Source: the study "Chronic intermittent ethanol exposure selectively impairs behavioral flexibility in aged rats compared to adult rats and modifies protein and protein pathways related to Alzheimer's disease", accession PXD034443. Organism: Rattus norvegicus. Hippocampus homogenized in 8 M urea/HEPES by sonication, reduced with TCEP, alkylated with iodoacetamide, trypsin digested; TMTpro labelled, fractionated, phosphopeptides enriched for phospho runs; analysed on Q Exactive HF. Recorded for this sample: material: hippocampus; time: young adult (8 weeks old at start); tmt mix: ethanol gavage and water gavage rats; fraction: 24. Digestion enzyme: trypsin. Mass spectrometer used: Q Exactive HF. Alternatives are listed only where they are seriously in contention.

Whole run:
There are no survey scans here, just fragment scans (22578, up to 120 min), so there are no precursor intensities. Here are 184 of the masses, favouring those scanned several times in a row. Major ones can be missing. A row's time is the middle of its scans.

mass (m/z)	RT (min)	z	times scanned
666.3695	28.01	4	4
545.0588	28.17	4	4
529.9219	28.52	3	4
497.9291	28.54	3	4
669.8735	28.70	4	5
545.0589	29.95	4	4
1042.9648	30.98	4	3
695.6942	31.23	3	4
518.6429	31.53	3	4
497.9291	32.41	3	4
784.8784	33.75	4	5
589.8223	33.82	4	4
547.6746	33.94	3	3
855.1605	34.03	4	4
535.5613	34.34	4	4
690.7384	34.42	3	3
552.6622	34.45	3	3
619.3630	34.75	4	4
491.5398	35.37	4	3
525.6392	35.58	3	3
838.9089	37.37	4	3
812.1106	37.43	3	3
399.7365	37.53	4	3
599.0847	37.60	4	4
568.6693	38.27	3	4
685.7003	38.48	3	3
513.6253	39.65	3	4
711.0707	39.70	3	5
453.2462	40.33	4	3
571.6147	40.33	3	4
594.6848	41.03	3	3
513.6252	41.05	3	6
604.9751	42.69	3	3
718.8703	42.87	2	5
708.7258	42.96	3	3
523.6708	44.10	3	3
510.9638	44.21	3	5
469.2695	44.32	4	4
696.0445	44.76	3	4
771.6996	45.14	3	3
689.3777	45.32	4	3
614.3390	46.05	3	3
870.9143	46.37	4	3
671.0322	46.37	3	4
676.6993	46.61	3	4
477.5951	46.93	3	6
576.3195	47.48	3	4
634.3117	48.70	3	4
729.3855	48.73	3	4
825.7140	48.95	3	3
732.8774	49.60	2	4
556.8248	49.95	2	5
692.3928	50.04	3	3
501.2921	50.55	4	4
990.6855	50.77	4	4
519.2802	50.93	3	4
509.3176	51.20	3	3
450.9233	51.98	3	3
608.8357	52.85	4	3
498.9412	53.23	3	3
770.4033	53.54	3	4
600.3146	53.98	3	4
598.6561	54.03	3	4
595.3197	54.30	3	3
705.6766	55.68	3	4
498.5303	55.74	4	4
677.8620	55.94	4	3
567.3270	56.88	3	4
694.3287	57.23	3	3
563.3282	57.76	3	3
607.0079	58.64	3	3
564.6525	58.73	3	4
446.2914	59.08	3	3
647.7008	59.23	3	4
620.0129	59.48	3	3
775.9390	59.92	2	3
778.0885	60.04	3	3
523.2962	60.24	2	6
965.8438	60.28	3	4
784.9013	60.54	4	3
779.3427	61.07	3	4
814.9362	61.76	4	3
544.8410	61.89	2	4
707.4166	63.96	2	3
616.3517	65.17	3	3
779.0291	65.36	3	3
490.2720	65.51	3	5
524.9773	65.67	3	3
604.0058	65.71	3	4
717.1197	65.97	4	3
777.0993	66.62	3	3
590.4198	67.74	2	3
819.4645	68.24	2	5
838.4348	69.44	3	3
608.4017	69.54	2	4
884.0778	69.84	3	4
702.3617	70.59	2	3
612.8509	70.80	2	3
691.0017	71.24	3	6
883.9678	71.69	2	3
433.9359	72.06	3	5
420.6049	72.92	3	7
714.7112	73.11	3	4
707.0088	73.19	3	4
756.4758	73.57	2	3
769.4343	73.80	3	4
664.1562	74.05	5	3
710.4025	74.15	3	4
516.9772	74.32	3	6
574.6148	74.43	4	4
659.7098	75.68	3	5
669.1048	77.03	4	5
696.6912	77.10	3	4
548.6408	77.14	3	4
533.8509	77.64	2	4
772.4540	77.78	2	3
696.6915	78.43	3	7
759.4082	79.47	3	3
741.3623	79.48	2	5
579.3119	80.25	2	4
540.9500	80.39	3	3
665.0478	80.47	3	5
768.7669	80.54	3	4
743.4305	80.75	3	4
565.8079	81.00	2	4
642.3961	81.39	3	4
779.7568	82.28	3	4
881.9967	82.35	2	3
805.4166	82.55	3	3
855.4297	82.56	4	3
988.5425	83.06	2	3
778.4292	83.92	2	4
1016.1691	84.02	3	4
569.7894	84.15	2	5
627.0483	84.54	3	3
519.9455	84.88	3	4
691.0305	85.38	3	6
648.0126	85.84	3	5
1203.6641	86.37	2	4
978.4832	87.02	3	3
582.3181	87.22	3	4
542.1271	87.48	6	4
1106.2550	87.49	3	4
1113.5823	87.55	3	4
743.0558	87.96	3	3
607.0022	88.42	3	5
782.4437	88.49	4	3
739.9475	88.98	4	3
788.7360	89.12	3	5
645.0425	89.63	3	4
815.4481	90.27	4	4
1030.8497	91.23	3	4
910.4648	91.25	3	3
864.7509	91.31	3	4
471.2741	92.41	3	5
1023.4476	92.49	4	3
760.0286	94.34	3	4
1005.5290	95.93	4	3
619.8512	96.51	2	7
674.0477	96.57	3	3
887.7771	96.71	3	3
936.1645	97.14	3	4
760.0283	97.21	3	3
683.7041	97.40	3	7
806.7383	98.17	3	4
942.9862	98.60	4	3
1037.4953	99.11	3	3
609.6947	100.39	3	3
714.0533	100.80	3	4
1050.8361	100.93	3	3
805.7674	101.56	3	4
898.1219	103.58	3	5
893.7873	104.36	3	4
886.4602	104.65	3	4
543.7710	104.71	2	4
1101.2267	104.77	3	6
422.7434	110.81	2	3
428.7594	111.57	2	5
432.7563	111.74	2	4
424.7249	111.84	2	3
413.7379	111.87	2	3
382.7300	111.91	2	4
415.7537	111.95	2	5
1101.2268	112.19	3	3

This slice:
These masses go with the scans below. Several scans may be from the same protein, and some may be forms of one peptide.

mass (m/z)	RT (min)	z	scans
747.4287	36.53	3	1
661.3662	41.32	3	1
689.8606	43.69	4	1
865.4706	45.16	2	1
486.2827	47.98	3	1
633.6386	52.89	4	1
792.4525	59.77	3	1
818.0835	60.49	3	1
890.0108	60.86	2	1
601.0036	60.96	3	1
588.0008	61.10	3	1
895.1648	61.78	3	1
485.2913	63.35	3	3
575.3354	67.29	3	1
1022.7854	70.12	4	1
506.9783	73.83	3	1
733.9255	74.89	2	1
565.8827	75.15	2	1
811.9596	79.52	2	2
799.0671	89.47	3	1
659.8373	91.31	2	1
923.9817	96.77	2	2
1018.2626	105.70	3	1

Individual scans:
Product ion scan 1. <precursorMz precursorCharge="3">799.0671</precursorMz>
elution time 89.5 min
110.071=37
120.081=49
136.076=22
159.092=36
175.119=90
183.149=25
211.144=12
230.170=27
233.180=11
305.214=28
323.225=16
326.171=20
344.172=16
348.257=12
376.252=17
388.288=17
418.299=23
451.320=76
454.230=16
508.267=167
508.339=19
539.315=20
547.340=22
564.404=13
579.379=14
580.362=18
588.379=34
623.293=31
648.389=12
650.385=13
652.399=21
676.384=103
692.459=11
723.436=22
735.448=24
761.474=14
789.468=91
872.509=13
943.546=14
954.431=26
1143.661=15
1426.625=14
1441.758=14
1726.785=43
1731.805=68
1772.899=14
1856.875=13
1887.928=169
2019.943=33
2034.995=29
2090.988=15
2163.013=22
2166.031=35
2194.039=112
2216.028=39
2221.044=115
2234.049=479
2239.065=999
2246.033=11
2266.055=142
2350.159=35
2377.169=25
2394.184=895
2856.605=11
Annotation:
m/z 175.119: y1+
m/z 508.267: y3+
m/z 623.293: y4+
m/z 954.431: y7+
m/z 1856.875: y16+
m/z 2019.943: y17+
m/z 376.252: b1+
m/z 539.315: b2+
m/z 652.399: b3+
m/z 723.436: b4+
m/z 1441.758: b11+
m/z 1772.899: b14+
m/z 1887.928: b15+
m/z 2034.995: b16+
m/z 344.172: y2-NH3+
m/z 1426.625: y12-NH3+
m/z 348.257: a1+
m/z 120.081: F immonium
m/z 136.076: Y immonium
m/z 159.092: W immonium
m/z 305.214: whole tag
Top candidate: [TMTpro]-AYIATQGPLAETTEDFWR, carrying a sodium ion in place of a proton (+21.982 Da) at an undetermined site - 0.90
Source protein: Receptor-type tyrosine-protein phosphatase S (Ptprs, Q64605)

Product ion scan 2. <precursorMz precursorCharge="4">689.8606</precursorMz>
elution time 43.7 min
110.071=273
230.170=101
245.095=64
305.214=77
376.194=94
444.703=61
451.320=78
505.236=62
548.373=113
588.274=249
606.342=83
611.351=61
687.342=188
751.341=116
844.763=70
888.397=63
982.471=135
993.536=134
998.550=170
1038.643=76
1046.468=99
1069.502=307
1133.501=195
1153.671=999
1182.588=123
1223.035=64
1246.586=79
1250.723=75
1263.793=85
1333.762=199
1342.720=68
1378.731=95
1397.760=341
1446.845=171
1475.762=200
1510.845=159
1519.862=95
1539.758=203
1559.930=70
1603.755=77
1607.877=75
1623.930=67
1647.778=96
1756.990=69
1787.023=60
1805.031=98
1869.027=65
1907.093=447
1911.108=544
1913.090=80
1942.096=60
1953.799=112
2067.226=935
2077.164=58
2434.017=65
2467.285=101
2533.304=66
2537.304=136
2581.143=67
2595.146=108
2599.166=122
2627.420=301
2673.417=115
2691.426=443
Annotation:
m/z 376.194: y4+
m/z 505.236: y5+
m/z 751.341: y7+
m/z 888.397: y8+
m/z 444.703: y8++
m/z 1046.468: y10+
m/z 1133.501: y11+
m/z 1246.586: y12+
m/z 1603.755: y15+
m/z 606.342: b3+
m/z 1038.643: b4+
m/z 1153.671: b5+
m/z 1250.723: b6+
m/z 1397.760: b7+
m/z 1510.845: b8+
m/z 1623.930: b9+
m/z 1869.027: b12+
m/z 588.274: y6-CH4SO+
m/z 687.342: y7-CH4SO+
m/z 982.471: y10-CH4SO+
m/z 1069.502: y11-CH4SO+
m/z 1182.588: y12-CH4SO+
m/z 1539.758: y15-CH4SO+
m/z 1333.762: b7-CH4SO+
m/z 1446.845: b8-CH4SO+
m/z 1559.930: b9-CH4SO+
m/z 1805.031: b12-CH4SO+
m/z 1942.096: b13-CH4SO+
m/z 110.071: H immonium
m/z 305.214: whole tag
Top candidate: [TMTpro]-SVDK[TMTpro]DPM[Oxidation]LLSGTHVM[Oxidation]EGSGR - 0.99
Source protein: Plasma membrane calcium-transporting ATPase 2 (Atp2b2, P11506)

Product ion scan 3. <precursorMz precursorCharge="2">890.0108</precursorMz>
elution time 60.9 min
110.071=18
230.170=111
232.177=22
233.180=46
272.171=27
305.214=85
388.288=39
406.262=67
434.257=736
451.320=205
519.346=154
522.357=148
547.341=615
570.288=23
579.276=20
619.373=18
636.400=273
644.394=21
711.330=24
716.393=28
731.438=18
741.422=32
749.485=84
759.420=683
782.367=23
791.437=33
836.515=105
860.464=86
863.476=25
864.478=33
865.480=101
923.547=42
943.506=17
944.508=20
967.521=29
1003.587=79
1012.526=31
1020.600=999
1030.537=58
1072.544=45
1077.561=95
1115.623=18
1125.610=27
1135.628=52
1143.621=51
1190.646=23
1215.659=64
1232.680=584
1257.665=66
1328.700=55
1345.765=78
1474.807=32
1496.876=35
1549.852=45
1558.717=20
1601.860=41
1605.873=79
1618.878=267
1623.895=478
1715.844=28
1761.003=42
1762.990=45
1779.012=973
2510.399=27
Annotation:
m/z 451.320: y1+
m/z 522.357: y2+
m/z 636.400: y3+
m/z 749.485: y4+
m/z 836.515: y5+
m/z 923.547: y6+
m/z 1020.600: y7+
m/z 1135.628: y8+
m/z 1232.680: y9+
m/z 1345.765: y10+
m/z 434.257: b1+
m/z 547.341: b2+
m/z 644.394: b3+
m/z 759.420: b4+
m/z 943.506: b6+
m/z 1030.537: b7+
m/z 1143.621: b8+
m/z 1257.665: b9+
m/z 1328.700: b10+
m/z 619.373: y3-NH3+
m/z 1215.659: y9-NH3+
m/z 1012.526: b7-H2O+
m/z 1125.610: b8-H2O+
m/z 406.262: a1+
m/z 519.346: a2+
m/z 1115.623: a8+
m/z 1779.012: p+
m/z 570.288: int PSSINA
m/z 305.214: whole tag
m/z 944.508: b6+ 13C
Top candidate: [TMTpro]-EIPDPSSINAK[TMTpro] - 0.99
Source protein: Plasma membrane calcium-transporting ATPase 2 (Atp2b2, P11506)

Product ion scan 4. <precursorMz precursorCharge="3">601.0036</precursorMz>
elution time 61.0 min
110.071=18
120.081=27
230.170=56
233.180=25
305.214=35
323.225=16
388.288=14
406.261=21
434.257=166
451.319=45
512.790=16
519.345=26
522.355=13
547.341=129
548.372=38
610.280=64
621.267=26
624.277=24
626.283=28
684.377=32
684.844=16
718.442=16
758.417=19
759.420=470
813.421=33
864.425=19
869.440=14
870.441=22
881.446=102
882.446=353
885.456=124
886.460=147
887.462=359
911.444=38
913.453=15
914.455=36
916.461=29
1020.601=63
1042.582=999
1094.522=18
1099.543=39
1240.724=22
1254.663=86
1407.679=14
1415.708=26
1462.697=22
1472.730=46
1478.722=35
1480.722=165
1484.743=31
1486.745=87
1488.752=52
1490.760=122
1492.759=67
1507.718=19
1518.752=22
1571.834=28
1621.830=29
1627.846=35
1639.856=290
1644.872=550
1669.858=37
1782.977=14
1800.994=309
Annotation:
m/z 451.319: y1+
m/z 522.355: y2+
m/z 1020.601: y7+
m/z 1254.663: y9+
m/z 684.377: y10++
m/z 434.257: b1+
m/z 547.341: b2+
m/z 406.261: a1+
m/z 519.345: a2+
m/z 1800.994: p+
m/z 305.214: whole tag
Top candidate: [TMTpro]-EIPDPSSINAK[TMTpro] plus a sodium ion in place of a proton (+21.982 Da), site not determined - 0.40; or something unlisted - 0.60
Source protein: Plasma membrane calcium-transporting ATPase 2 (Atp2b2, P11506), if the peptide is right

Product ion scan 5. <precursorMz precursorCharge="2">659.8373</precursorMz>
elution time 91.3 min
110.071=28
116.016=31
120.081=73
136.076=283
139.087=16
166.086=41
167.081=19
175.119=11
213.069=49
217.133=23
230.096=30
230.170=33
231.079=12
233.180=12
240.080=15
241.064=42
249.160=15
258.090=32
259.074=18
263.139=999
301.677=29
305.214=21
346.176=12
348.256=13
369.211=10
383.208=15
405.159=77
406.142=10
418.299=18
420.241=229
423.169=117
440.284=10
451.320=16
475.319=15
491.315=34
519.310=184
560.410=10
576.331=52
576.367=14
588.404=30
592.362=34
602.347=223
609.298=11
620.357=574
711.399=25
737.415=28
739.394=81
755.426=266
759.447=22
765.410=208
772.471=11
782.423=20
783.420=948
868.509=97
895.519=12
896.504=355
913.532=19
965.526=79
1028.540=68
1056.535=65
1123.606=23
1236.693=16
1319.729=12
Annotation:
m/z 166.086: y1+
m/z 263.139: y2+
m/z 423.169: y3+
m/z 420.241: b1+
m/z 519.310: b2+
m/z 620.357: b3+
m/z 783.420: b4+
m/z 896.504: b5+
m/z 1056.535: b6+
m/z 405.159: y3-H2O+
m/z 602.347: b3-H2O+
m/z 765.410: b4-H2O+
m/z 491.315: a2+
m/z 592.362: a3+
m/z 755.426: a4+
m/z 868.509: a5+
m/z 1028.540: a6+
m/z 230.096: int C[Carbamidomethyl]P-CO
m/z 258.090: int C[Carbamidomethyl]P
m/z 120.081: F immonium
m/z 136.076: Y immonium
m/z 305.214: whole tag
Top candidate: [TMTpro]-DVTYIC[Carbamidomethyl]PF - 0.99
Source protein: Phosphatidylinositol-3,5-bisphosphate 3-phosphatase MTMR2 (Mtmr2, A6JN73)

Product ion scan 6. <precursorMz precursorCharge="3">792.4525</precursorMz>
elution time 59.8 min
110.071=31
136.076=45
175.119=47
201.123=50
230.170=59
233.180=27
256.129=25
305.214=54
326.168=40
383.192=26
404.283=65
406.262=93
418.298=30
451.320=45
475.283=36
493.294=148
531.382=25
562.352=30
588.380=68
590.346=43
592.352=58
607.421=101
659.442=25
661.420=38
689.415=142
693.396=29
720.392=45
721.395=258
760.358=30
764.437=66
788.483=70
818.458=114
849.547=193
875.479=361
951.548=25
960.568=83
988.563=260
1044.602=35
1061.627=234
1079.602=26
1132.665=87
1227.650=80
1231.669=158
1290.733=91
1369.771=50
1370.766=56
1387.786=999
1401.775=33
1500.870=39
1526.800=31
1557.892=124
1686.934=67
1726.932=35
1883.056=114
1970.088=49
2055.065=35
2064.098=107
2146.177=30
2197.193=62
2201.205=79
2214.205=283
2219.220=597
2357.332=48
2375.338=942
Annotation:
m/z 175.119: y1+
m/z 607.421: y2+
m/z 849.547: y4+
m/z 1061.627: y6+
m/z 1132.665: y7+
m/z 1290.733: y9+
m/z 1387.786: y10+
m/z 1500.870: y11+
m/z 1557.892: y12+
m/z 1686.934: y13+
m/z 1883.056: y15+
m/z 1970.088: y16+
m/z 406.262: b1+
m/z 493.294: b2+
m/z 590.346: b3+
m/z 689.415: b4+
m/z 818.458: b5+
m/z 875.479: b6+
m/z 988.563: b7+
m/z 1526.800: b13+
m/z 1044.602: y6-NH3+
m/z 1369.771: y10-H2O+
m/z 1370.766: y10-NH3+
m/z 475.283: b2-H2O+
m/z 562.352: a3+
m/z 661.420: a4+
m/z 960.568: a7+
m/z 2375.338: p+
m/z 256.129: int PGT
m/z 383.192: int PVEG
m/z 305.214: whole tag
Top candidate: [TMTpro]-TSPVEGLPGTAPDLEK[TMTpro]R - 0.99
Source protein: Plasma membrane calcium-transporting ATPase 2 (Atp2b2, P11506)

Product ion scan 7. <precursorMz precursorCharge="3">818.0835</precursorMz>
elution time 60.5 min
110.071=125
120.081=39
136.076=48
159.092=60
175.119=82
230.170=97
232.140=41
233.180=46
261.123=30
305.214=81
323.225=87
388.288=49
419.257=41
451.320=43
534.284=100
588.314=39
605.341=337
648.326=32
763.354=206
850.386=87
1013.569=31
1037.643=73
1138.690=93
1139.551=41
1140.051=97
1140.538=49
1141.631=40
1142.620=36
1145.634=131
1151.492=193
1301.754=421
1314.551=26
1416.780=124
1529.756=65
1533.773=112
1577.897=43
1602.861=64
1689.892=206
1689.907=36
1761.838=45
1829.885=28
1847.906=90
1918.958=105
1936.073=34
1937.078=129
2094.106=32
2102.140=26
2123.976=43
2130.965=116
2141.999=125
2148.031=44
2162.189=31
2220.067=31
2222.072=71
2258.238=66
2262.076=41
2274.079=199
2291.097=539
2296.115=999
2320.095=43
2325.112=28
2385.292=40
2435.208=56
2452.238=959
Annotation:
m/z 175.119: y1+
m/z 232.140: y2+
m/z 605.341: y5+
m/z 1037.643: y6+
m/z 1138.690: y7+
m/z 1301.754: y8+
m/z 1416.780: y9+
m/z 1602.861: y10+
m/z 1689.892: y11+
m/z 1918.958: y13+
m/z 419.257: b1+
m/z 534.284: b2+
m/z 648.326: b3+
m/z 763.354: b4+
m/z 850.386: b5+
m/z 1151.492: b7+
m/z 1314.551: b8+
m/z 1847.906: b10+
m/z 588.314: y5-NH3+
m/z 1829.885: b10-H2O+
m/z 2452.238: p+
m/z 136.076: Y immonium
m/z 159.092: W immonium
m/z 305.214: whole tag
Top candidate: [TMTpro]-NDNDSWDYTK[TMTpro]PYLGR - 0.99
Source protein: Heterogeneous nuclear ribonucleoprotein L-like (Hnrnpll, A0ABK0M262)

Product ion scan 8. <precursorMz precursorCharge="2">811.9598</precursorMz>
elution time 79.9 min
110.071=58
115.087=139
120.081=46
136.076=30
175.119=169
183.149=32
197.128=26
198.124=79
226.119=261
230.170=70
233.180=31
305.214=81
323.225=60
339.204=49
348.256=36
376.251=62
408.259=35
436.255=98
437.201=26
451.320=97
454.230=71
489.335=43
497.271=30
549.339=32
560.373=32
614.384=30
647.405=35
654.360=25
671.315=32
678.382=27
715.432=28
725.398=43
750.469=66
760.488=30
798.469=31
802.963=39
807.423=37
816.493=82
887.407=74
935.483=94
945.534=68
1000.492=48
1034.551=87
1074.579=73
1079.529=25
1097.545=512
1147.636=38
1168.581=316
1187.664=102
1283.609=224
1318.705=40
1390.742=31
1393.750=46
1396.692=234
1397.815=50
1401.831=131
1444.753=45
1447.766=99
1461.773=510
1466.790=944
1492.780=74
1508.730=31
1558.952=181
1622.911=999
Annotation:
m/z 175.119: y1+
m/z 816.493: y8+
m/z 945.534: y9+
m/z 1074.579: y10+
m/z 1187.664: y11+
m/z 436.255: b1+
m/z 549.339: b2+
m/z 678.382: b3+
m/z 807.423: b4+
m/z 935.483: b6+
m/z 1034.551: b7+
m/z 1147.636: b8+
m/z 408.259: a1+
m/z 1622.911: p+
m/z 305.214: whole tag
Top candidate: [TMTpro]-MIEEAGVIISTR - 0.90
Source protein: Cytosolic acyl coenzyme A thioester hydrolase (Acot7, Q64559)

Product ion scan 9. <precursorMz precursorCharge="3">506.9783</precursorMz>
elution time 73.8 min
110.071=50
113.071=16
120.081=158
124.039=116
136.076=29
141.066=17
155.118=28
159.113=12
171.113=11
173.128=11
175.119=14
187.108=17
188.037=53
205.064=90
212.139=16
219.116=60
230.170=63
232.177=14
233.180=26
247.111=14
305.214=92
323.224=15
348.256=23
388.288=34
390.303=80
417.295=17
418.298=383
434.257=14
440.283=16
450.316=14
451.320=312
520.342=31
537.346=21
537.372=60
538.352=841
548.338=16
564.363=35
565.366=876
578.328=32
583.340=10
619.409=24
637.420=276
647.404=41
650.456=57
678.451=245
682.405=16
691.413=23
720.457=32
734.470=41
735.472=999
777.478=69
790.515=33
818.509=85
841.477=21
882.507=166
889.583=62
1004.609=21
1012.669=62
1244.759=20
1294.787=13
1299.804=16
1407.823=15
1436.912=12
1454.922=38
Annotation:
m/z 451.320: y1+
m/z 538.352: y2+
m/z 637.420: y3+
m/z 841.477: y5+
m/z 418.298: b1+
m/z 565.366: b2+
m/z 678.451: b3+
m/z 735.472: b4+
m/z 882.507: b5+
m/z 520.342: y2-H2O+
m/z 619.409: y3-H2O+
m/z 720.457: y4-CH4SO+
m/z 777.478: y5-CH4SO+
m/z 818.509: b5-CH4SO+
m/z 1004.609: b7-CH4SO+
m/z 390.303: a1+
m/z 537.372: a2+
m/z 650.456: a3+
m/z 159.113: int VS-CO
m/z 171.113: int IG
m/z 187.108: int VS
m/z 205.064: int GM[Oxidation]
m/z 219.116: int M[Oxidation]V-CO
m/z 247.111: int M[Oxidation]V
m/z 120.081: F immonium
m/z 305.214: whole tag
Top candidate: [TMTpro]-LFIGM[Oxidation]VSK[TMTpro] - 0.99
Source protein: CUGBP Elav-like family member 2 (Celf2, Q792H5)

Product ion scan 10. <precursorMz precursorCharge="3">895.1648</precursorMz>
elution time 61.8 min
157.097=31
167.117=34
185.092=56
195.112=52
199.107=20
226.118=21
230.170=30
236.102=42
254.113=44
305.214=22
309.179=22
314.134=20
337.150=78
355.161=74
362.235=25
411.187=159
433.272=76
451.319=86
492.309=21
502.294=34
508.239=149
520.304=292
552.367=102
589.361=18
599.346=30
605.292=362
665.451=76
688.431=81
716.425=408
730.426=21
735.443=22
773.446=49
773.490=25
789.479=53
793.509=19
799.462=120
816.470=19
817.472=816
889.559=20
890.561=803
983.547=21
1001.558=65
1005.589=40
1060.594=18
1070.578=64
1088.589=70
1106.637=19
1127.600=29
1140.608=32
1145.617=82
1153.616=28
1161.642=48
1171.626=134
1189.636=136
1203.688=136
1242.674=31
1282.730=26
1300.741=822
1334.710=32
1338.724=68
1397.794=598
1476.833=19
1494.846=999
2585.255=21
Annotation:
m/z 451.319: y1+
m/z 552.367: y2+
m/z 665.451: y3+
m/z 793.509: y4+
m/z 890.561: y5+
m/z 1005.589: y6+
m/z 1106.637: y7+
m/z 1203.688: y8+
m/z 1300.741: y9+
m/z 1397.794: y10+
m/z 1494.846: y11+
m/z 362.235: b1+
m/z 433.272: b2+
m/z 520.304: b3+
m/z 716.425: b5+
m/z 817.472: b6+
m/z 1001.558: b8+
m/z 1088.589: b9+
m/z 1189.636: b10+
m/z 1282.730: y9-H2O+
m/z 1476.833: y11-H2O+
m/z 502.294: b3-H2O+
m/z 599.346: b4-H2O+
m/z 799.462: b6-H2O+
m/z 983.547: b8-H2O+
m/z 1070.578: b9-H2O+
m/z 1171.626: b10-H2O+
m/z 492.309: a3+
m/z 688.431: a5+
m/z 789.479: a6+
m/z 1060.594: a9+
m/z 1161.642: a10+
m/z 157.097: int SP-CO
m/z 167.117: int PP-CO
m/z 185.092: int SP
m/z 195.112: int PP
m/z 199.107: int TP
m/z 226.118: int PQ
m/z 314.134: int PTD
m/z 411.187: int PPTD
m/z 508.239: int PPPTD
m/z 605.292: int PPPPTD
m/z 305.214: whole tag
Top candidate: [TMTpro]-GASPVTPSSTPPPPTDPQLTK[TMTpro] - 0.99
Source protein: Centrosomal protein 170B (Cep170b, D4A1G8)

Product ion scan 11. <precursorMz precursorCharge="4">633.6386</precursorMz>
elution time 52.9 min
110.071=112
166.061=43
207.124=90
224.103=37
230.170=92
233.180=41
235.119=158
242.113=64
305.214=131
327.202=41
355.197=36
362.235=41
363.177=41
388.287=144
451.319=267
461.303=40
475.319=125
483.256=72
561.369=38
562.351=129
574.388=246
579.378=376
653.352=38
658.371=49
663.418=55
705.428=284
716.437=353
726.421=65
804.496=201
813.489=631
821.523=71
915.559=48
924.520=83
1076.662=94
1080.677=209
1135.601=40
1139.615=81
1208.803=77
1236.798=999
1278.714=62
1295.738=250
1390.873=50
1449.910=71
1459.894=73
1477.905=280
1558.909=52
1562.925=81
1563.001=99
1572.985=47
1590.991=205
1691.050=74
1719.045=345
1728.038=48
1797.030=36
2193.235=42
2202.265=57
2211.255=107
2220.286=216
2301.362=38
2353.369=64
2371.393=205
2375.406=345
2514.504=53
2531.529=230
Annotation:
m/z 451.319: y1+
m/z 579.378: y2+
m/z 716.437: y3+
m/z 813.489: y4+
m/z 1295.738: y9+
m/z 1728.038: y10+
m/z 362.235: b1+
m/z 475.319: b2+
m/z 574.388: b3+
m/z 705.428: b4+
m/z 804.496: b5+
m/z 1236.798: b6+
m/z 1390.873: b8+
m/z 1477.905: b9+
m/z 1590.991: b10+
m/z 1719.045: b11+
m/z 561.369: y2-H2O+
m/z 562.351: y2-NH3+
m/z 924.520: y5-NH3+
m/z 1278.714: y9-NH3+
m/z 1459.894: b9-H2O+
m/z 1572.985: b10-H2O+
m/z 1208.803: a6+
m/z 1449.910: a9+
m/z 1563.001: a10+
m/z 1691.050: a11+
m/z 2531.529: p+
m/z 207.124: int PH-CO
m/z 224.103: int PGS-H2O
m/z 235.119: int PH
m/z 242.113: int PGS
m/z 355.197: int PGSI
m/z 363.177: int QPH
m/z 483.256: int PGSIQ
m/z 663.418: int MVK[TMTpro]
m/z 110.071: H immonium
m/z 305.214: whole tag
Top candidate: [TMTpro]-GLVMVK[TMTpro]PGSIQPHQK[TMTpro] - 0.99
Source protein: Elongation factor Tu, mitochondrial (Tufm, P85834)

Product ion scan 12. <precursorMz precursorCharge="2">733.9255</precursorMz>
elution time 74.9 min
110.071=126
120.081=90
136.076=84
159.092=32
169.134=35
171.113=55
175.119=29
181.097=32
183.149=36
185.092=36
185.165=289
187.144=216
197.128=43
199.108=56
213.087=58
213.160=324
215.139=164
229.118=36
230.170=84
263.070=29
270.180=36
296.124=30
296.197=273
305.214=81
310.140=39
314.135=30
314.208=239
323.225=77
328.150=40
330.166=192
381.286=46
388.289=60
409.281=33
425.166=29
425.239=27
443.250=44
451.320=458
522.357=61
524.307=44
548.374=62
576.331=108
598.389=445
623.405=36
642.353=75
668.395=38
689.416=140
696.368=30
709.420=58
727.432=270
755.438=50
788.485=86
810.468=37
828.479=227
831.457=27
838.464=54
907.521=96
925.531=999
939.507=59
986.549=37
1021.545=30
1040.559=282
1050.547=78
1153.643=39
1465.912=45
Annotation:
m/z 451.320: y1+
m/z 598.389: y2+
m/z 727.432: y3+
m/z 828.479: y4+
m/z 925.531: y5+
m/z 1040.559: y6+
m/z 1153.643: y7+
m/z 213.160: b2+
m/z 314.208: b3+
m/z 709.420: y3-H2O+
m/z 810.468: y4-H2O+
m/z 907.521: y5-H2O+
m/z 296.197: b3-H2O+
m/z 409.281: b4-H2O+
m/z 524.307: b5-H2O+
m/z 185.165: a2+
m/z 171.113: int PT-CO
m/z 181.097: int PT-H2O
m/z 185.092: int DP-CO
m/z 187.144: int LT-CO
m/z 197.128: int LT-H2O
m/z 199.108: int PT
m/z 213.087: int DP
m/z 215.139: int LT
m/z 229.118: int ID
m/z 296.124: int DPT-H2O
m/z 310.140: int PTE-H2O
m/z 314.135: int DPT
m/z 328.150: int PTE
m/z 330.166: int TID
m/z 443.250: int LTID
m/z 120.081: F immonium
m/z 305.214: whole tag
Top candidate: VLTIDPTEFK[TMTpro] - 0.99
Source protein: Coatomer subunit alpha (Copa, G3V6T1)

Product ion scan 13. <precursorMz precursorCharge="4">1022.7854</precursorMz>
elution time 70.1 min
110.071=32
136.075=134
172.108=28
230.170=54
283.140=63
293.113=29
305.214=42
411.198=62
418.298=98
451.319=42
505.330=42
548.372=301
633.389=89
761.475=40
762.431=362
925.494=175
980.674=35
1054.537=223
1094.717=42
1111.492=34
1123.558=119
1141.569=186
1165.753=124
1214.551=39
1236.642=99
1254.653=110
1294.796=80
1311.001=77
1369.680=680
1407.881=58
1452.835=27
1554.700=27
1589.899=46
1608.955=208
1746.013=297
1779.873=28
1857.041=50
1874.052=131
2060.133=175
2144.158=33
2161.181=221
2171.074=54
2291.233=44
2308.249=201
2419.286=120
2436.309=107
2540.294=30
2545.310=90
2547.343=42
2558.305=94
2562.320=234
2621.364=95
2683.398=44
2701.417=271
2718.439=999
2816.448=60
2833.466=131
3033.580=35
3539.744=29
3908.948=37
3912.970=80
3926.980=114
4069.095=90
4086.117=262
Annotation:
m/z 451.319: y1+
m/z 548.372: y2+
m/z 980.674: y3+
m/z 1094.717: y4+
m/z 1165.753: y5+
m/z 1294.796: y6+
m/z 1407.881: y7+
m/z 1608.955: y9+
m/z 1746.013: y10+
m/z 418.298: b1+
m/z 505.330: b2+
m/z 633.389: b3+
m/z 762.431: b4+
m/z 925.494: b5+
m/z 1054.537: b6+
m/z 1141.569: b7+
m/z 1254.653: b8+
m/z 1369.680: b9+
m/z 1779.873: b13+
m/z 1857.041: y11-H2O+
m/z 2144.158: y13-H2O+
m/z 2291.233: y14-H2O+
m/z 2419.286: y15-H2O+
m/z 2547.343: y16-H2O+
m/z 2701.417: y18-H2O+
m/z 2816.448: y19-H2O+
m/z 1123.558: b7-H2O+
m/z 1236.642: b8-H2O+
m/z 283.140: int PGQ
m/z 293.113: int EY
m/z 411.198: int PGQQ
m/z 110.071: H immonium
m/z 136.075: Y immonium
m/z 305.214: whole tag
Top candidate: [TMTpro]-LSQEYESIDPGQQFTWEHSNLEANK[TMTpro]PK[TMTpro] - 0.99
Source protein: Receptor-type tyrosine-protein phosphatase S (Ptprs, Q64605)

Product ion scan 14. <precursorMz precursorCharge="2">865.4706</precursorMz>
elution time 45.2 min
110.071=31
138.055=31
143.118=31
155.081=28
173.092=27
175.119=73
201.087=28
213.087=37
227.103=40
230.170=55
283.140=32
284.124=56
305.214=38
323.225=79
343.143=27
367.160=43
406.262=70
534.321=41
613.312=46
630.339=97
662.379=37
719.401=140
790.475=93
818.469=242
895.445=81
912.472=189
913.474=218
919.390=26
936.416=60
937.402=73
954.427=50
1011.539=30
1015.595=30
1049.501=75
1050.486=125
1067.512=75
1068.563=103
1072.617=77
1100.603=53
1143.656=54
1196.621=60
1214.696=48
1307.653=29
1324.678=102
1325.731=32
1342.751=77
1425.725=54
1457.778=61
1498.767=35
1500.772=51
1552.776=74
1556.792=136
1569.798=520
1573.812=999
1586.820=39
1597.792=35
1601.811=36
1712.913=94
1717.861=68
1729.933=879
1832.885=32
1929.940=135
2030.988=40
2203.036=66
Annotation:
m/z 175.119: y1+
m/z 630.339: y5+
m/z 912.472: y8+
m/z 1011.539: y9+
m/z 1068.563: y10+
m/z 1196.621: y11+
m/z 1324.678: y12+
m/z 406.262: b1+
m/z 534.321: b2+
m/z 662.379: b3+
m/z 719.401: b4+
m/z 818.469: b5+
m/z 1100.603: b8+
m/z 613.312: y5-NH3+
m/z 895.445: y8-NH3+
m/z 1307.653: y12-NH3+
m/z 790.475: a5+
m/z 1729.933: p+
m/z 283.140: int PGQ
m/z 343.143: int PMN
m/z 305.214: whole tag
m/z 913.474: y8+ 13C
Top candidate: [TMTpro]-TQQGVPGQPMNLR - 0.99
Source protein: Receptor-type tyrosine-protein phosphatase S (Ptprs, Q64605)

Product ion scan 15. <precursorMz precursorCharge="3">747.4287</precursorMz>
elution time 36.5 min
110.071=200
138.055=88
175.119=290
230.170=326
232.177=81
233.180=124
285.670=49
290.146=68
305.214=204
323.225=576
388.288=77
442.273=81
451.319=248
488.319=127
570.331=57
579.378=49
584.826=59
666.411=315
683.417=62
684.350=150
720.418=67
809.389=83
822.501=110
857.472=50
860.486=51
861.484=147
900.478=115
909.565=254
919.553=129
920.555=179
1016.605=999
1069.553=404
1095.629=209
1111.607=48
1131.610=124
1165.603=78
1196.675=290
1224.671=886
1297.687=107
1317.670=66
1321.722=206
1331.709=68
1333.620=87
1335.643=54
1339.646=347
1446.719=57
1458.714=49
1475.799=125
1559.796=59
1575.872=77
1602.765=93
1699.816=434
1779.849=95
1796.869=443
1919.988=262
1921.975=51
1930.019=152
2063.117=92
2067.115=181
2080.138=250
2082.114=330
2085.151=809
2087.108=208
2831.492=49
Annotation:
m/z 451.319: y1+
m/z 579.378: y2+
m/z 666.411: y3+
m/z 822.501: y5+
m/z 919.553: y6+
m/z 1016.605: y7+
m/z 1331.709: y10+
m/z 909.565: b3+
m/z 1095.629: b5+
m/z 1224.671: b6+
m/z 1321.722: b7+
m/z 1475.799: b9+
m/z 1196.675: a6+
m/z 305.214: whole tag
Top candidate: [TMTpro]-GK[TMTpro]DGEEPPGVSQK[TMTpro] - 0.99
Source protein: U3 small nucleolar RNA-associated protein 25 homolog (Utp25, Q5M9G7)

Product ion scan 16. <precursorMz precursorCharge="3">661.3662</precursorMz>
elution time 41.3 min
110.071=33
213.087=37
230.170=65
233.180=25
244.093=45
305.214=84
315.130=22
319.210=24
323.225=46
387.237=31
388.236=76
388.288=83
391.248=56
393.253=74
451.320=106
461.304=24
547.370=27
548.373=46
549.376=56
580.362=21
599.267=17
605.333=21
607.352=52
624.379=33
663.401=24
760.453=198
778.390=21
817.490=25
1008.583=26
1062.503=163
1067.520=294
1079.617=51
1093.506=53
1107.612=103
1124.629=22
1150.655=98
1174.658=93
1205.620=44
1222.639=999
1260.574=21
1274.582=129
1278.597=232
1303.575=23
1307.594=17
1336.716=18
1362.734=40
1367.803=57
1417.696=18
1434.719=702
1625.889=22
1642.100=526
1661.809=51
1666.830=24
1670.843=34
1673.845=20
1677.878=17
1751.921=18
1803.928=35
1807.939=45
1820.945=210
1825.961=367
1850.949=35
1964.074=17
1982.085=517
Annotation:
m/z 451.320: y1+
m/z 548.373: y2+
m/z 663.401: y3+
m/z 760.453: y4+
m/z 624.379: b2+
m/z 1107.612: b7+
m/z 1222.639: b8+
m/z 1434.719: b10+
m/z 607.352: b2-NH3+
m/z 817.490: b4-NH3+
m/z 1205.620: b8-NH3+
m/z 1417.696: b10-NH3+
m/z 1079.617: a7+
m/z 1982.085: p+
m/z 599.267: int PLGSED
m/z 305.214: whole tag
Top candidate: [TMTpro]-YRPLGSEDPDPK[TMTpro] - 0.99
Source protein: Receptor-type tyrosine-protein phosphatase S (Ptprs, Q64605)

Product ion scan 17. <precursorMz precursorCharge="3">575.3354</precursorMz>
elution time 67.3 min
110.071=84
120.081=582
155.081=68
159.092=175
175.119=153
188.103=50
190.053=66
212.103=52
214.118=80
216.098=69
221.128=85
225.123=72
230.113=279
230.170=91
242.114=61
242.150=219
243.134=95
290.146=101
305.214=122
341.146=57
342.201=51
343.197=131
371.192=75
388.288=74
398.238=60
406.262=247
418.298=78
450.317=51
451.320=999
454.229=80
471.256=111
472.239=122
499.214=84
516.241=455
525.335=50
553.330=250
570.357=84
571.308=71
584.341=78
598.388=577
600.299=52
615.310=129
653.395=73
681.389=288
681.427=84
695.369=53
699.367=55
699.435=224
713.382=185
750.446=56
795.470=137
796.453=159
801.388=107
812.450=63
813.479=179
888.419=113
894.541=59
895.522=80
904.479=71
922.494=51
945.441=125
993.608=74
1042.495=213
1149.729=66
Annotation:
m/z 451.320: y1+
m/z 598.388: y2+
m/z 699.435: y3+
m/z 813.479: y4+
m/z 242.150: b2+
m/z 343.197: b3+
m/z 471.256: b4+
m/z 584.341: b5+
m/z 713.382: b6+
m/z 812.450: b7+
m/z 681.427: y3-H2O+
m/z 795.470: y4-H2O+
m/z 796.453: y4-NH3+
m/z 398.238: y4-H2O++
m/z 894.541: y5-H2O+
m/z 895.522: y5-NH3+
m/z 993.608: y6-H2O+
m/z 225.123: b2-NH3+
m/z 454.229: b4-NH3+
m/z 695.369: b6-H2O+
m/z 188.103: int NT-CO
m/z 212.103: int QT-H2O
m/z 214.118: int VN
m/z 216.098: int NT
m/z 230.113: int QT
m/z 243.134: int IE
m/z 342.201: int IEV
m/z 371.192: int QIE
m/z 472.239: int TQIE
m/z 120.081: F immonium
m/z 305.214: whole tag
Top candidate: IQTQIEVVNTFK[TMTpro] - 0.99
Source protein: a variant or close relative of Plasma membrane calcium-transporting ATPase 2 (Atp2b2, P11506)

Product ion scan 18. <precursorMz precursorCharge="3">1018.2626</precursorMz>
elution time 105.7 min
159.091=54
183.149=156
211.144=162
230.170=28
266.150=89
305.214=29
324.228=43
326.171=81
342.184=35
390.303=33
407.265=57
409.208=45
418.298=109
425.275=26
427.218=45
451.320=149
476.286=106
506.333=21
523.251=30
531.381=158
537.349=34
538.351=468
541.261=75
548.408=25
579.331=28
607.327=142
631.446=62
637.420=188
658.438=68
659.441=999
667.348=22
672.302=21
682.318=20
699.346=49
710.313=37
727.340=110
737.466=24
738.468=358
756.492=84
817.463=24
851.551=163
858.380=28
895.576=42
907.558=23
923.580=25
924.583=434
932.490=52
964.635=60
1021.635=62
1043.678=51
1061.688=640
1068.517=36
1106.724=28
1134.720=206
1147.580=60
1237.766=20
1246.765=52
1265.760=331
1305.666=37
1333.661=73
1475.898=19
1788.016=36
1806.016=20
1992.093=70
Annotation:
m/z 451.320: y1+
m/z 538.351: y2+
m/z 637.420: y3+
m/z 738.468: y4+
m/z 851.551: y5+
m/z 964.635: y6+
m/z 1061.688: y7+
m/z 1788.016: y13+
m/z 418.298: b1+
m/z 531.381: b2+
m/z 659.441: b3+
m/z 756.492: b4+
m/z 924.583: b6+
m/z 1021.635: b7+
m/z 1134.720: b8+
m/z 1265.760: b9+
m/z 1475.898: b11+
m/z 1806.016: b14+
m/z 1992.093: b15+
m/z 1043.678: y7-H2O+
m/z 907.558: b6-NH3+
m/z 390.303: a1+
m/z 631.446: a3+
m/z 1106.724: a8+
m/z 1237.766: a9+
m/z 183.149: int PI-CO
m/z 211.144: int PI
m/z 266.150: int PPA
m/z 324.228: int PLL
m/z 326.171: int PLD
m/z 342.184: int PIM
m/z 425.275: int PLLT
m/z 427.218: int PLDT
m/z 476.286: int PPAPI
m/z 541.261: int PLDTN
m/z 607.327: int PPAPIM
m/z 667.348: int PIMPLD
m/z 727.340: int PLDTNW
m/z 159.091: W immonium
m/z 305.214: whole tag
Top candidate: [TMTpro]-LLQPPAPIMPLDTNWPLLTVSK[TMTpro] - 0.99
Source protein: Coatomer subunit alpha (Copa, G3V6T1)

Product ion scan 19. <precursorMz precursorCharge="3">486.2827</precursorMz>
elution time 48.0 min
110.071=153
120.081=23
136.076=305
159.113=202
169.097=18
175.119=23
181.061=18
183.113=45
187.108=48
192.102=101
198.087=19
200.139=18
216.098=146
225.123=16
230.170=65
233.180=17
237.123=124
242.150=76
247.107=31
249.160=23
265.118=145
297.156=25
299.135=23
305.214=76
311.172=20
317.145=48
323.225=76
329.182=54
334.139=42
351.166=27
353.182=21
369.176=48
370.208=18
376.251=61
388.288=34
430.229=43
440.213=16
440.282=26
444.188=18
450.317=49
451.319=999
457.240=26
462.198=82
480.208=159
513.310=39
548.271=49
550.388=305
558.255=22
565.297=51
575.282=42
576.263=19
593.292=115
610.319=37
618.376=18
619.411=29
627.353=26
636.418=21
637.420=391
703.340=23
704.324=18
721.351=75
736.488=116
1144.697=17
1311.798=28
Annotation:
m/z 451.319: y1+
m/z 550.388: y2+
m/z 637.420: y3+
m/z 736.488: y4+
m/z 265.118: b2+
m/z 480.208: b4+
m/z 593.292: b5+
m/z 721.351: b6+
m/z 619.411: y3-H2O+
m/z 247.107: b2-H2O+
m/z 334.139: b3-H2O+
m/z 462.198: b4-H2O+
m/z 575.282: b5-H2O+
m/z 576.263: b5-NH3+
m/z 703.340: b6-H2O+
m/z 704.324: b6-NH3+
m/z 237.123: a2+
m/z 565.297: a5+
m/z 159.113: int VS-CO
m/z 169.097: int VS-H2O
m/z 187.108: int VS
m/z 198.087: int SQ-H2O
m/z 216.098: int SQ
m/z 242.150: int QL
m/z 299.135: int TSQ-H2O
m/z 311.172: int SQL-H2O
m/z 317.145: int TSQ
m/z 329.182: int SQL
m/z 370.208: int QLQ
m/z 430.229: int TSQL
m/z 457.240: int SQLQ
m/z 136.076: Y immonium
m/z 305.214: whole tag
Top candidate: YTSQLQVSVK[TMTpro] - 0.99
Source protein: Centrosomal protein 170B (Cep170b, D4A1G8)

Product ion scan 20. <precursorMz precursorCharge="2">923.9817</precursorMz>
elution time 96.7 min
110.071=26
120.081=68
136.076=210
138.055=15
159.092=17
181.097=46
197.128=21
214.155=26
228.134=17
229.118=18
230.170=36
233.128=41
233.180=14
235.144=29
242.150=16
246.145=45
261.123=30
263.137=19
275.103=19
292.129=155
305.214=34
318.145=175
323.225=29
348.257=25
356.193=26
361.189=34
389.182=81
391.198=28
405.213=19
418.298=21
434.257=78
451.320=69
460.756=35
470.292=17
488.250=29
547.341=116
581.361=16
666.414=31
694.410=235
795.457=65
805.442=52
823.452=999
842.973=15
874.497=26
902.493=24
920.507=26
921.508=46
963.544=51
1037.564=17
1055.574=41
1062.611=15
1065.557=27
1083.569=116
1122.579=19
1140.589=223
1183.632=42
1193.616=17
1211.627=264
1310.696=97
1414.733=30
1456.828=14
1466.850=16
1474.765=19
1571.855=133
Annotation:
m/z 246.145: y2+
m/z 434.257: b1+
m/z 547.341: b2+
m/z 694.410: b3+
m/z 823.452: b4+
m/z 920.507: b5+
m/z 1083.569: b6+
m/z 1140.589: b7+
m/z 1211.627: b8+
m/z 1310.696: b9+
m/z 228.134: y2-H2O+
m/z 229.118: y2-NH3+
m/z 356.193: y3-H2O+
m/z 805.442: b4-H2O+
m/z 902.493: b5-H2O+
m/z 1065.557: b6-H2O+
m/z 1122.579: b7-H2O+
m/z 1193.616: b8-H2O+
m/z 666.414: a3+
m/z 795.457: a4+
m/z 1055.574: a6+
m/z 1183.632: a8+
m/z 214.155: int QI-CO
m/z 233.128: int PY-CO
m/z 235.144: int VY-CO
m/z 242.150: int QI
m/z 261.123: int PY
m/z 263.137: int VY
m/z 292.129: int YQ
m/z 318.145: int PYG
m/z 389.182: int PYGA
m/z 391.198: int VYQ
m/z 405.213: int YQI
m/z 488.250: int PYGAV
m/z 120.081: F immonium
m/z 136.076: Y immonium
m/z 305.214: whole tag
Top candidate: [TMTpro]-ELFEPYGAVYQIN - 0.99
Source protein: CUGBP Elav-like family member 2 (Celf2, Q792H5)

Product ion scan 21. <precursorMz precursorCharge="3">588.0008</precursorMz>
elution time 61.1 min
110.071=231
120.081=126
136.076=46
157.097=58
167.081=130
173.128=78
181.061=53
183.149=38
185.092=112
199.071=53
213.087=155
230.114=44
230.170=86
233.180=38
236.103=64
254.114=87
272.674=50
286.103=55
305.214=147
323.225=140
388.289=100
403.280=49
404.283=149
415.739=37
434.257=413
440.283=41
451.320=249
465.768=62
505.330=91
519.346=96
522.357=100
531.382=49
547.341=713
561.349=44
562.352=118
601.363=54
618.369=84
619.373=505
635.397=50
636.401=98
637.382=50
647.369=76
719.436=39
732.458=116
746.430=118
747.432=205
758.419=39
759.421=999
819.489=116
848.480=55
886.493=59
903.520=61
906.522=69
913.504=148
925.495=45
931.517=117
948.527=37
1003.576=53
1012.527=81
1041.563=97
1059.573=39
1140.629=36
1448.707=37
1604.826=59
Relative to scan 3, this peptide measures about 17.03 Da lighter. The peaks in common include scan 3's b1+, b2+, b4+, y1+ and y2+. Shifted by that mass: that scan's y3+ to 619.373, y4+ to 732.458, y5+ to 819.489, y6+ to 906.522, y7+ to 1003.576.
Annotation:
m/z 451.320: y1+
m/z 522.357: y2+
m/z 619.373: y3+
m/z 732.458: y4+
m/z 819.489: y5+
m/z 906.522: y6+
m/z 1003.576: y7+
m/z 434.257: b1+
m/z 547.341: b2+
m/z 759.421: b4+
m/z 505.330: y2-NH3+
m/z 601.363: y3-H2O+
m/z 925.495: b6-H2O+
m/z 1012.527: b7-H2O+
m/z 519.346: a2+
m/z 157.097: int PS-CO
m/z 167.081: int PS-H2O
m/z 185.092: int PS
m/z 213.087: int PD
m/z 305.214: whole tag
Top candidate: [TMTpro]-EIPDPSSIN[Ammonia-loss]AK[TMTpro] - 0.75; or something unlisted - 0.25
Source protein: Plasma membrane calcium-transporting ATPase 2 (Atp2b2, P11506), if the peptide is right

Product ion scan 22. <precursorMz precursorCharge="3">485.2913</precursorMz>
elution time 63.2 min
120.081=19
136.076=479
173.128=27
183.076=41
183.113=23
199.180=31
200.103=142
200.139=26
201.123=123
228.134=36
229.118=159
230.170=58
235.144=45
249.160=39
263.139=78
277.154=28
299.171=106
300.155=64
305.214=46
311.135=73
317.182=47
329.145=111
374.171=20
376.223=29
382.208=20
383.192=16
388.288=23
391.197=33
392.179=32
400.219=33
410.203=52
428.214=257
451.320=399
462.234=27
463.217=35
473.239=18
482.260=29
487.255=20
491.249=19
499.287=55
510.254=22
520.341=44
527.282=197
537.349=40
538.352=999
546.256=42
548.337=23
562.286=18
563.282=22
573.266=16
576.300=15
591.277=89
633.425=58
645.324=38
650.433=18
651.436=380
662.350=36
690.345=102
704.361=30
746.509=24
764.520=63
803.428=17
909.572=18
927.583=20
Annotation:
m/z 451.320: y1+
m/z 538.352: y2+
m/z 651.436: y3+
m/z 764.520: y4+
m/z 927.583: y5+
m/z 229.118: b2+
m/z 300.155: b3+
m/z 428.214: b4+
m/z 527.282: b5+
m/z 690.345: b6+
m/z 803.428: b7+
m/z 520.341: y2-H2O+
m/z 633.425: y3-H2O+
m/z 746.509: y4-H2O+
m/z 909.572: y5-H2O+
m/z 410.203: b4-H2O+
m/z 510.254: b5-NH3+
m/z 201.123: a2+
m/z 400.219: a4+
m/z 499.287: a5+
m/z 662.350: a6+
m/z 200.103: int AQ
m/z 200.139: int QV-CO
m/z 228.134: int QV
m/z 235.144: int VY-CO
m/z 249.160: int YI-CO
m/z 263.139: int VY
m/z 277.154: int YI
m/z 299.171: int AQV
m/z 311.135: int EAQ-H2O
m/z 329.145: int EAQ
m/z 376.223: int VYI
m/z 391.197: int QVY
m/z 462.234: int AQVY
m/z 136.076: Y immonium
m/z 305.214: whole tag
Top candidate: VEAQVYILSK[TMTpro] - 0.99
Source protein: Elongation factor Tu, mitochondrial (Tufm, P85834)

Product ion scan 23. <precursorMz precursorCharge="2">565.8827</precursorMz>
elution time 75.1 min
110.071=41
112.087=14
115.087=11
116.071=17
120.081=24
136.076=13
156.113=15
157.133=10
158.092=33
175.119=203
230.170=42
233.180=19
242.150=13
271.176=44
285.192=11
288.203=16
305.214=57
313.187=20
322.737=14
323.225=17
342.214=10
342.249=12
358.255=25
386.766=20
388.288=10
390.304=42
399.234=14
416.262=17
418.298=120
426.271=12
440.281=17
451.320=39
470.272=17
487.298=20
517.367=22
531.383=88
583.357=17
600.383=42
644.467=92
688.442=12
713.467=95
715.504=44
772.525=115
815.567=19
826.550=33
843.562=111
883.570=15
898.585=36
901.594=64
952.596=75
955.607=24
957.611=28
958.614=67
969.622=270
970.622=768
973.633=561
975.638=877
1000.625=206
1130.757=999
Annotation:
m/z 175.119: y1+
m/z 288.203: y2+
m/z 416.262: y4+
m/z 487.298: y5+
m/z 600.383: y6+
m/z 713.467: y7+
m/z 418.298: b1+
m/z 531.383: b2+
m/z 644.467: b3+
m/z 715.504: b4+
m/z 772.525: b5+
m/z 843.562: b6+
m/z 158.092: y1-NH3+
m/z 271.176: y2-NH3+
m/z 342.214: y3-NH3+
m/z 399.234: y4-NH3+
m/z 470.272: y5-NH3+
m/z 583.357: y6-NH3+
m/z 390.304: a1+
m/z 815.567: a6+
m/z 1130.757: p+
m/z 242.150: int LAG
m/z 313.187: int LAGA
m/z 112.087: R-NH3 immonium
m/z 305.214: whole tag
Top candidate: [TMTpro]-LILAGALR - 0.99
Source protein: Phosphatidylinositol-3,5-bisphosphate 3-phosphatase MTMR2 (Mtmr2, A6JN73)

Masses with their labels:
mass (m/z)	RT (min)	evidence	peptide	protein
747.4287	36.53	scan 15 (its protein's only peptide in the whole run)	[TMTpro]-GK[TMTpro]DGEEPPGVSQK[TMTpro]	Utp25 (rests on one peptide)
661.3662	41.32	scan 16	[TMTpro]-YRPLGSEDPDPK[TMTpro]	Ptprs
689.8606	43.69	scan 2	[TMTpro]-SVDK[TMTpro]DPM[Oxidation]LLSGTHVM[Oxidation]EGSGR	Atp2b2
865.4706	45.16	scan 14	[TMTpro]-TQQGVPGQPMNLR	Ptprs
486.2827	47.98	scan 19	YTSQLQVSVK[TMTpro]	Cep170b
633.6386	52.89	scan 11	[TMTpro]-GLVMVK[TMTpro]PGSIQPHQK[TMTpro]	Tufm
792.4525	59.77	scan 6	[TMTpro]-TSPVEGLPGTAPDLEK[TMTpro]R	Atp2b2
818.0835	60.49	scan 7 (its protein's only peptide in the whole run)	[TMTpro]-NDNDSWDYTK[TMTpro]PYLGR	Hnrnpll (rests on one peptide)
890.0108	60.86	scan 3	[TMTpro]-EIPDPSSINAK[TMTpro]	Atp2b2
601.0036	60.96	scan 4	[TMTpro]-EIPDPSSINAK[TMTpro] + a sodium ion in place of a proton (+21.982 Da) (site open) (only a guess)	Atp2b2, if the peptide is right
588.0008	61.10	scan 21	[TMTpro]-EIPDPSSIN[Ammonia-loss]AK[TMTpro] (uncertain)	Atp2b2, if the peptide is right
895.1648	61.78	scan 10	[TMTpro]-GASPVTPSSTPPPPTDPQLTK[TMTpro]	Cep170b
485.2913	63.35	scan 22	VEAQVYILSK[TMTpro]	Tufm
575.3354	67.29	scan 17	IQTQIEVVNTFK[TMTpro]	a variant or close relative of Atp2b2
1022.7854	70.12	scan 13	[TMTpro]-LSQEYESIDPGQQFTWEHSNLEANK[TMTpro]PK[TMTpro]	Ptprs
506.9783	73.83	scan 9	[TMTpro]-LFIGM[Oxidation]VSK[TMTpro]	Celf2
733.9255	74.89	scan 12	VLTIDPTEFK[TMTpro]	Copa
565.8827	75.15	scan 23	[TMTpro]-LILAGALR	Mtmr2
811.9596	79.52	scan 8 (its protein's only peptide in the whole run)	[TMTpro]-MIEEAGVIISTR	Acot7 (rests on one peptide)
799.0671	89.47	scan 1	[TMTpro]-AYIATQGPLAETTEDFWR and a sodium ion in place of a proton (+21.982 Da), position not fixed by the fragments	Ptprs
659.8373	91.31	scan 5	[TMTpro]-DVTYIC[Carbamidomethyl]PF	Mtmr2
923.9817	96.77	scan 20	[TMTpro]-ELFEPYGAVYQIN	Celf2
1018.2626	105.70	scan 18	[TMTpro]-LLQPPAPIMPLDTNWPLLTVSK[TMTpro]	Copa

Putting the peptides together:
- Scans 1, 13, 14 and 16: 4 peptides of Receptor-type tyrosine-protein phosphatase S (Ptprs, Q64605). These scans cover residues 507-519, 645-656, 1352-1378 and 1708-1725 of its 1907 residues.
- Scans 2, 3, 6 and 17: 4 peptides of Plasma membrane calcium-transporting ATPase 2 (Atp2b2, P11506) or of its close relatives. Scans 4 and 21 may belong here too.
- Scans 5 and 23: 2 peptides of Phosphatidylinositol-3,5-bisphosphate 3-phosphatase MTMR2 (Mtmr2, A6JN73). These scans cover residues 90-97 and 394-401 of its 643 residues.
- Scans 9 and 20: 2 peptides of CUGBP Elav-like family member 2 (Celf2, Q792H5). These scans cover residues 58-70 and 134-141 of its 508 residues.
- Scans 10 and 19: 2 peptides of Centrosomal protein 170B (Cep170b, D4A1G8). These scans cover residues 115-124 and 532-552 of its 1575 residues.
- Scans 11 and 22: 2 peptides of Elongation factor Tu, mitochondrial (Tufm, P85834). These scans cover residues 337-361 of its 452 residues.
- Scans 12 and 18: 2 peptides of Coatomer subunit alpha (Copa, G3V6T1). These scans cover residues 592-601 and 797-818 of its 1227 residues.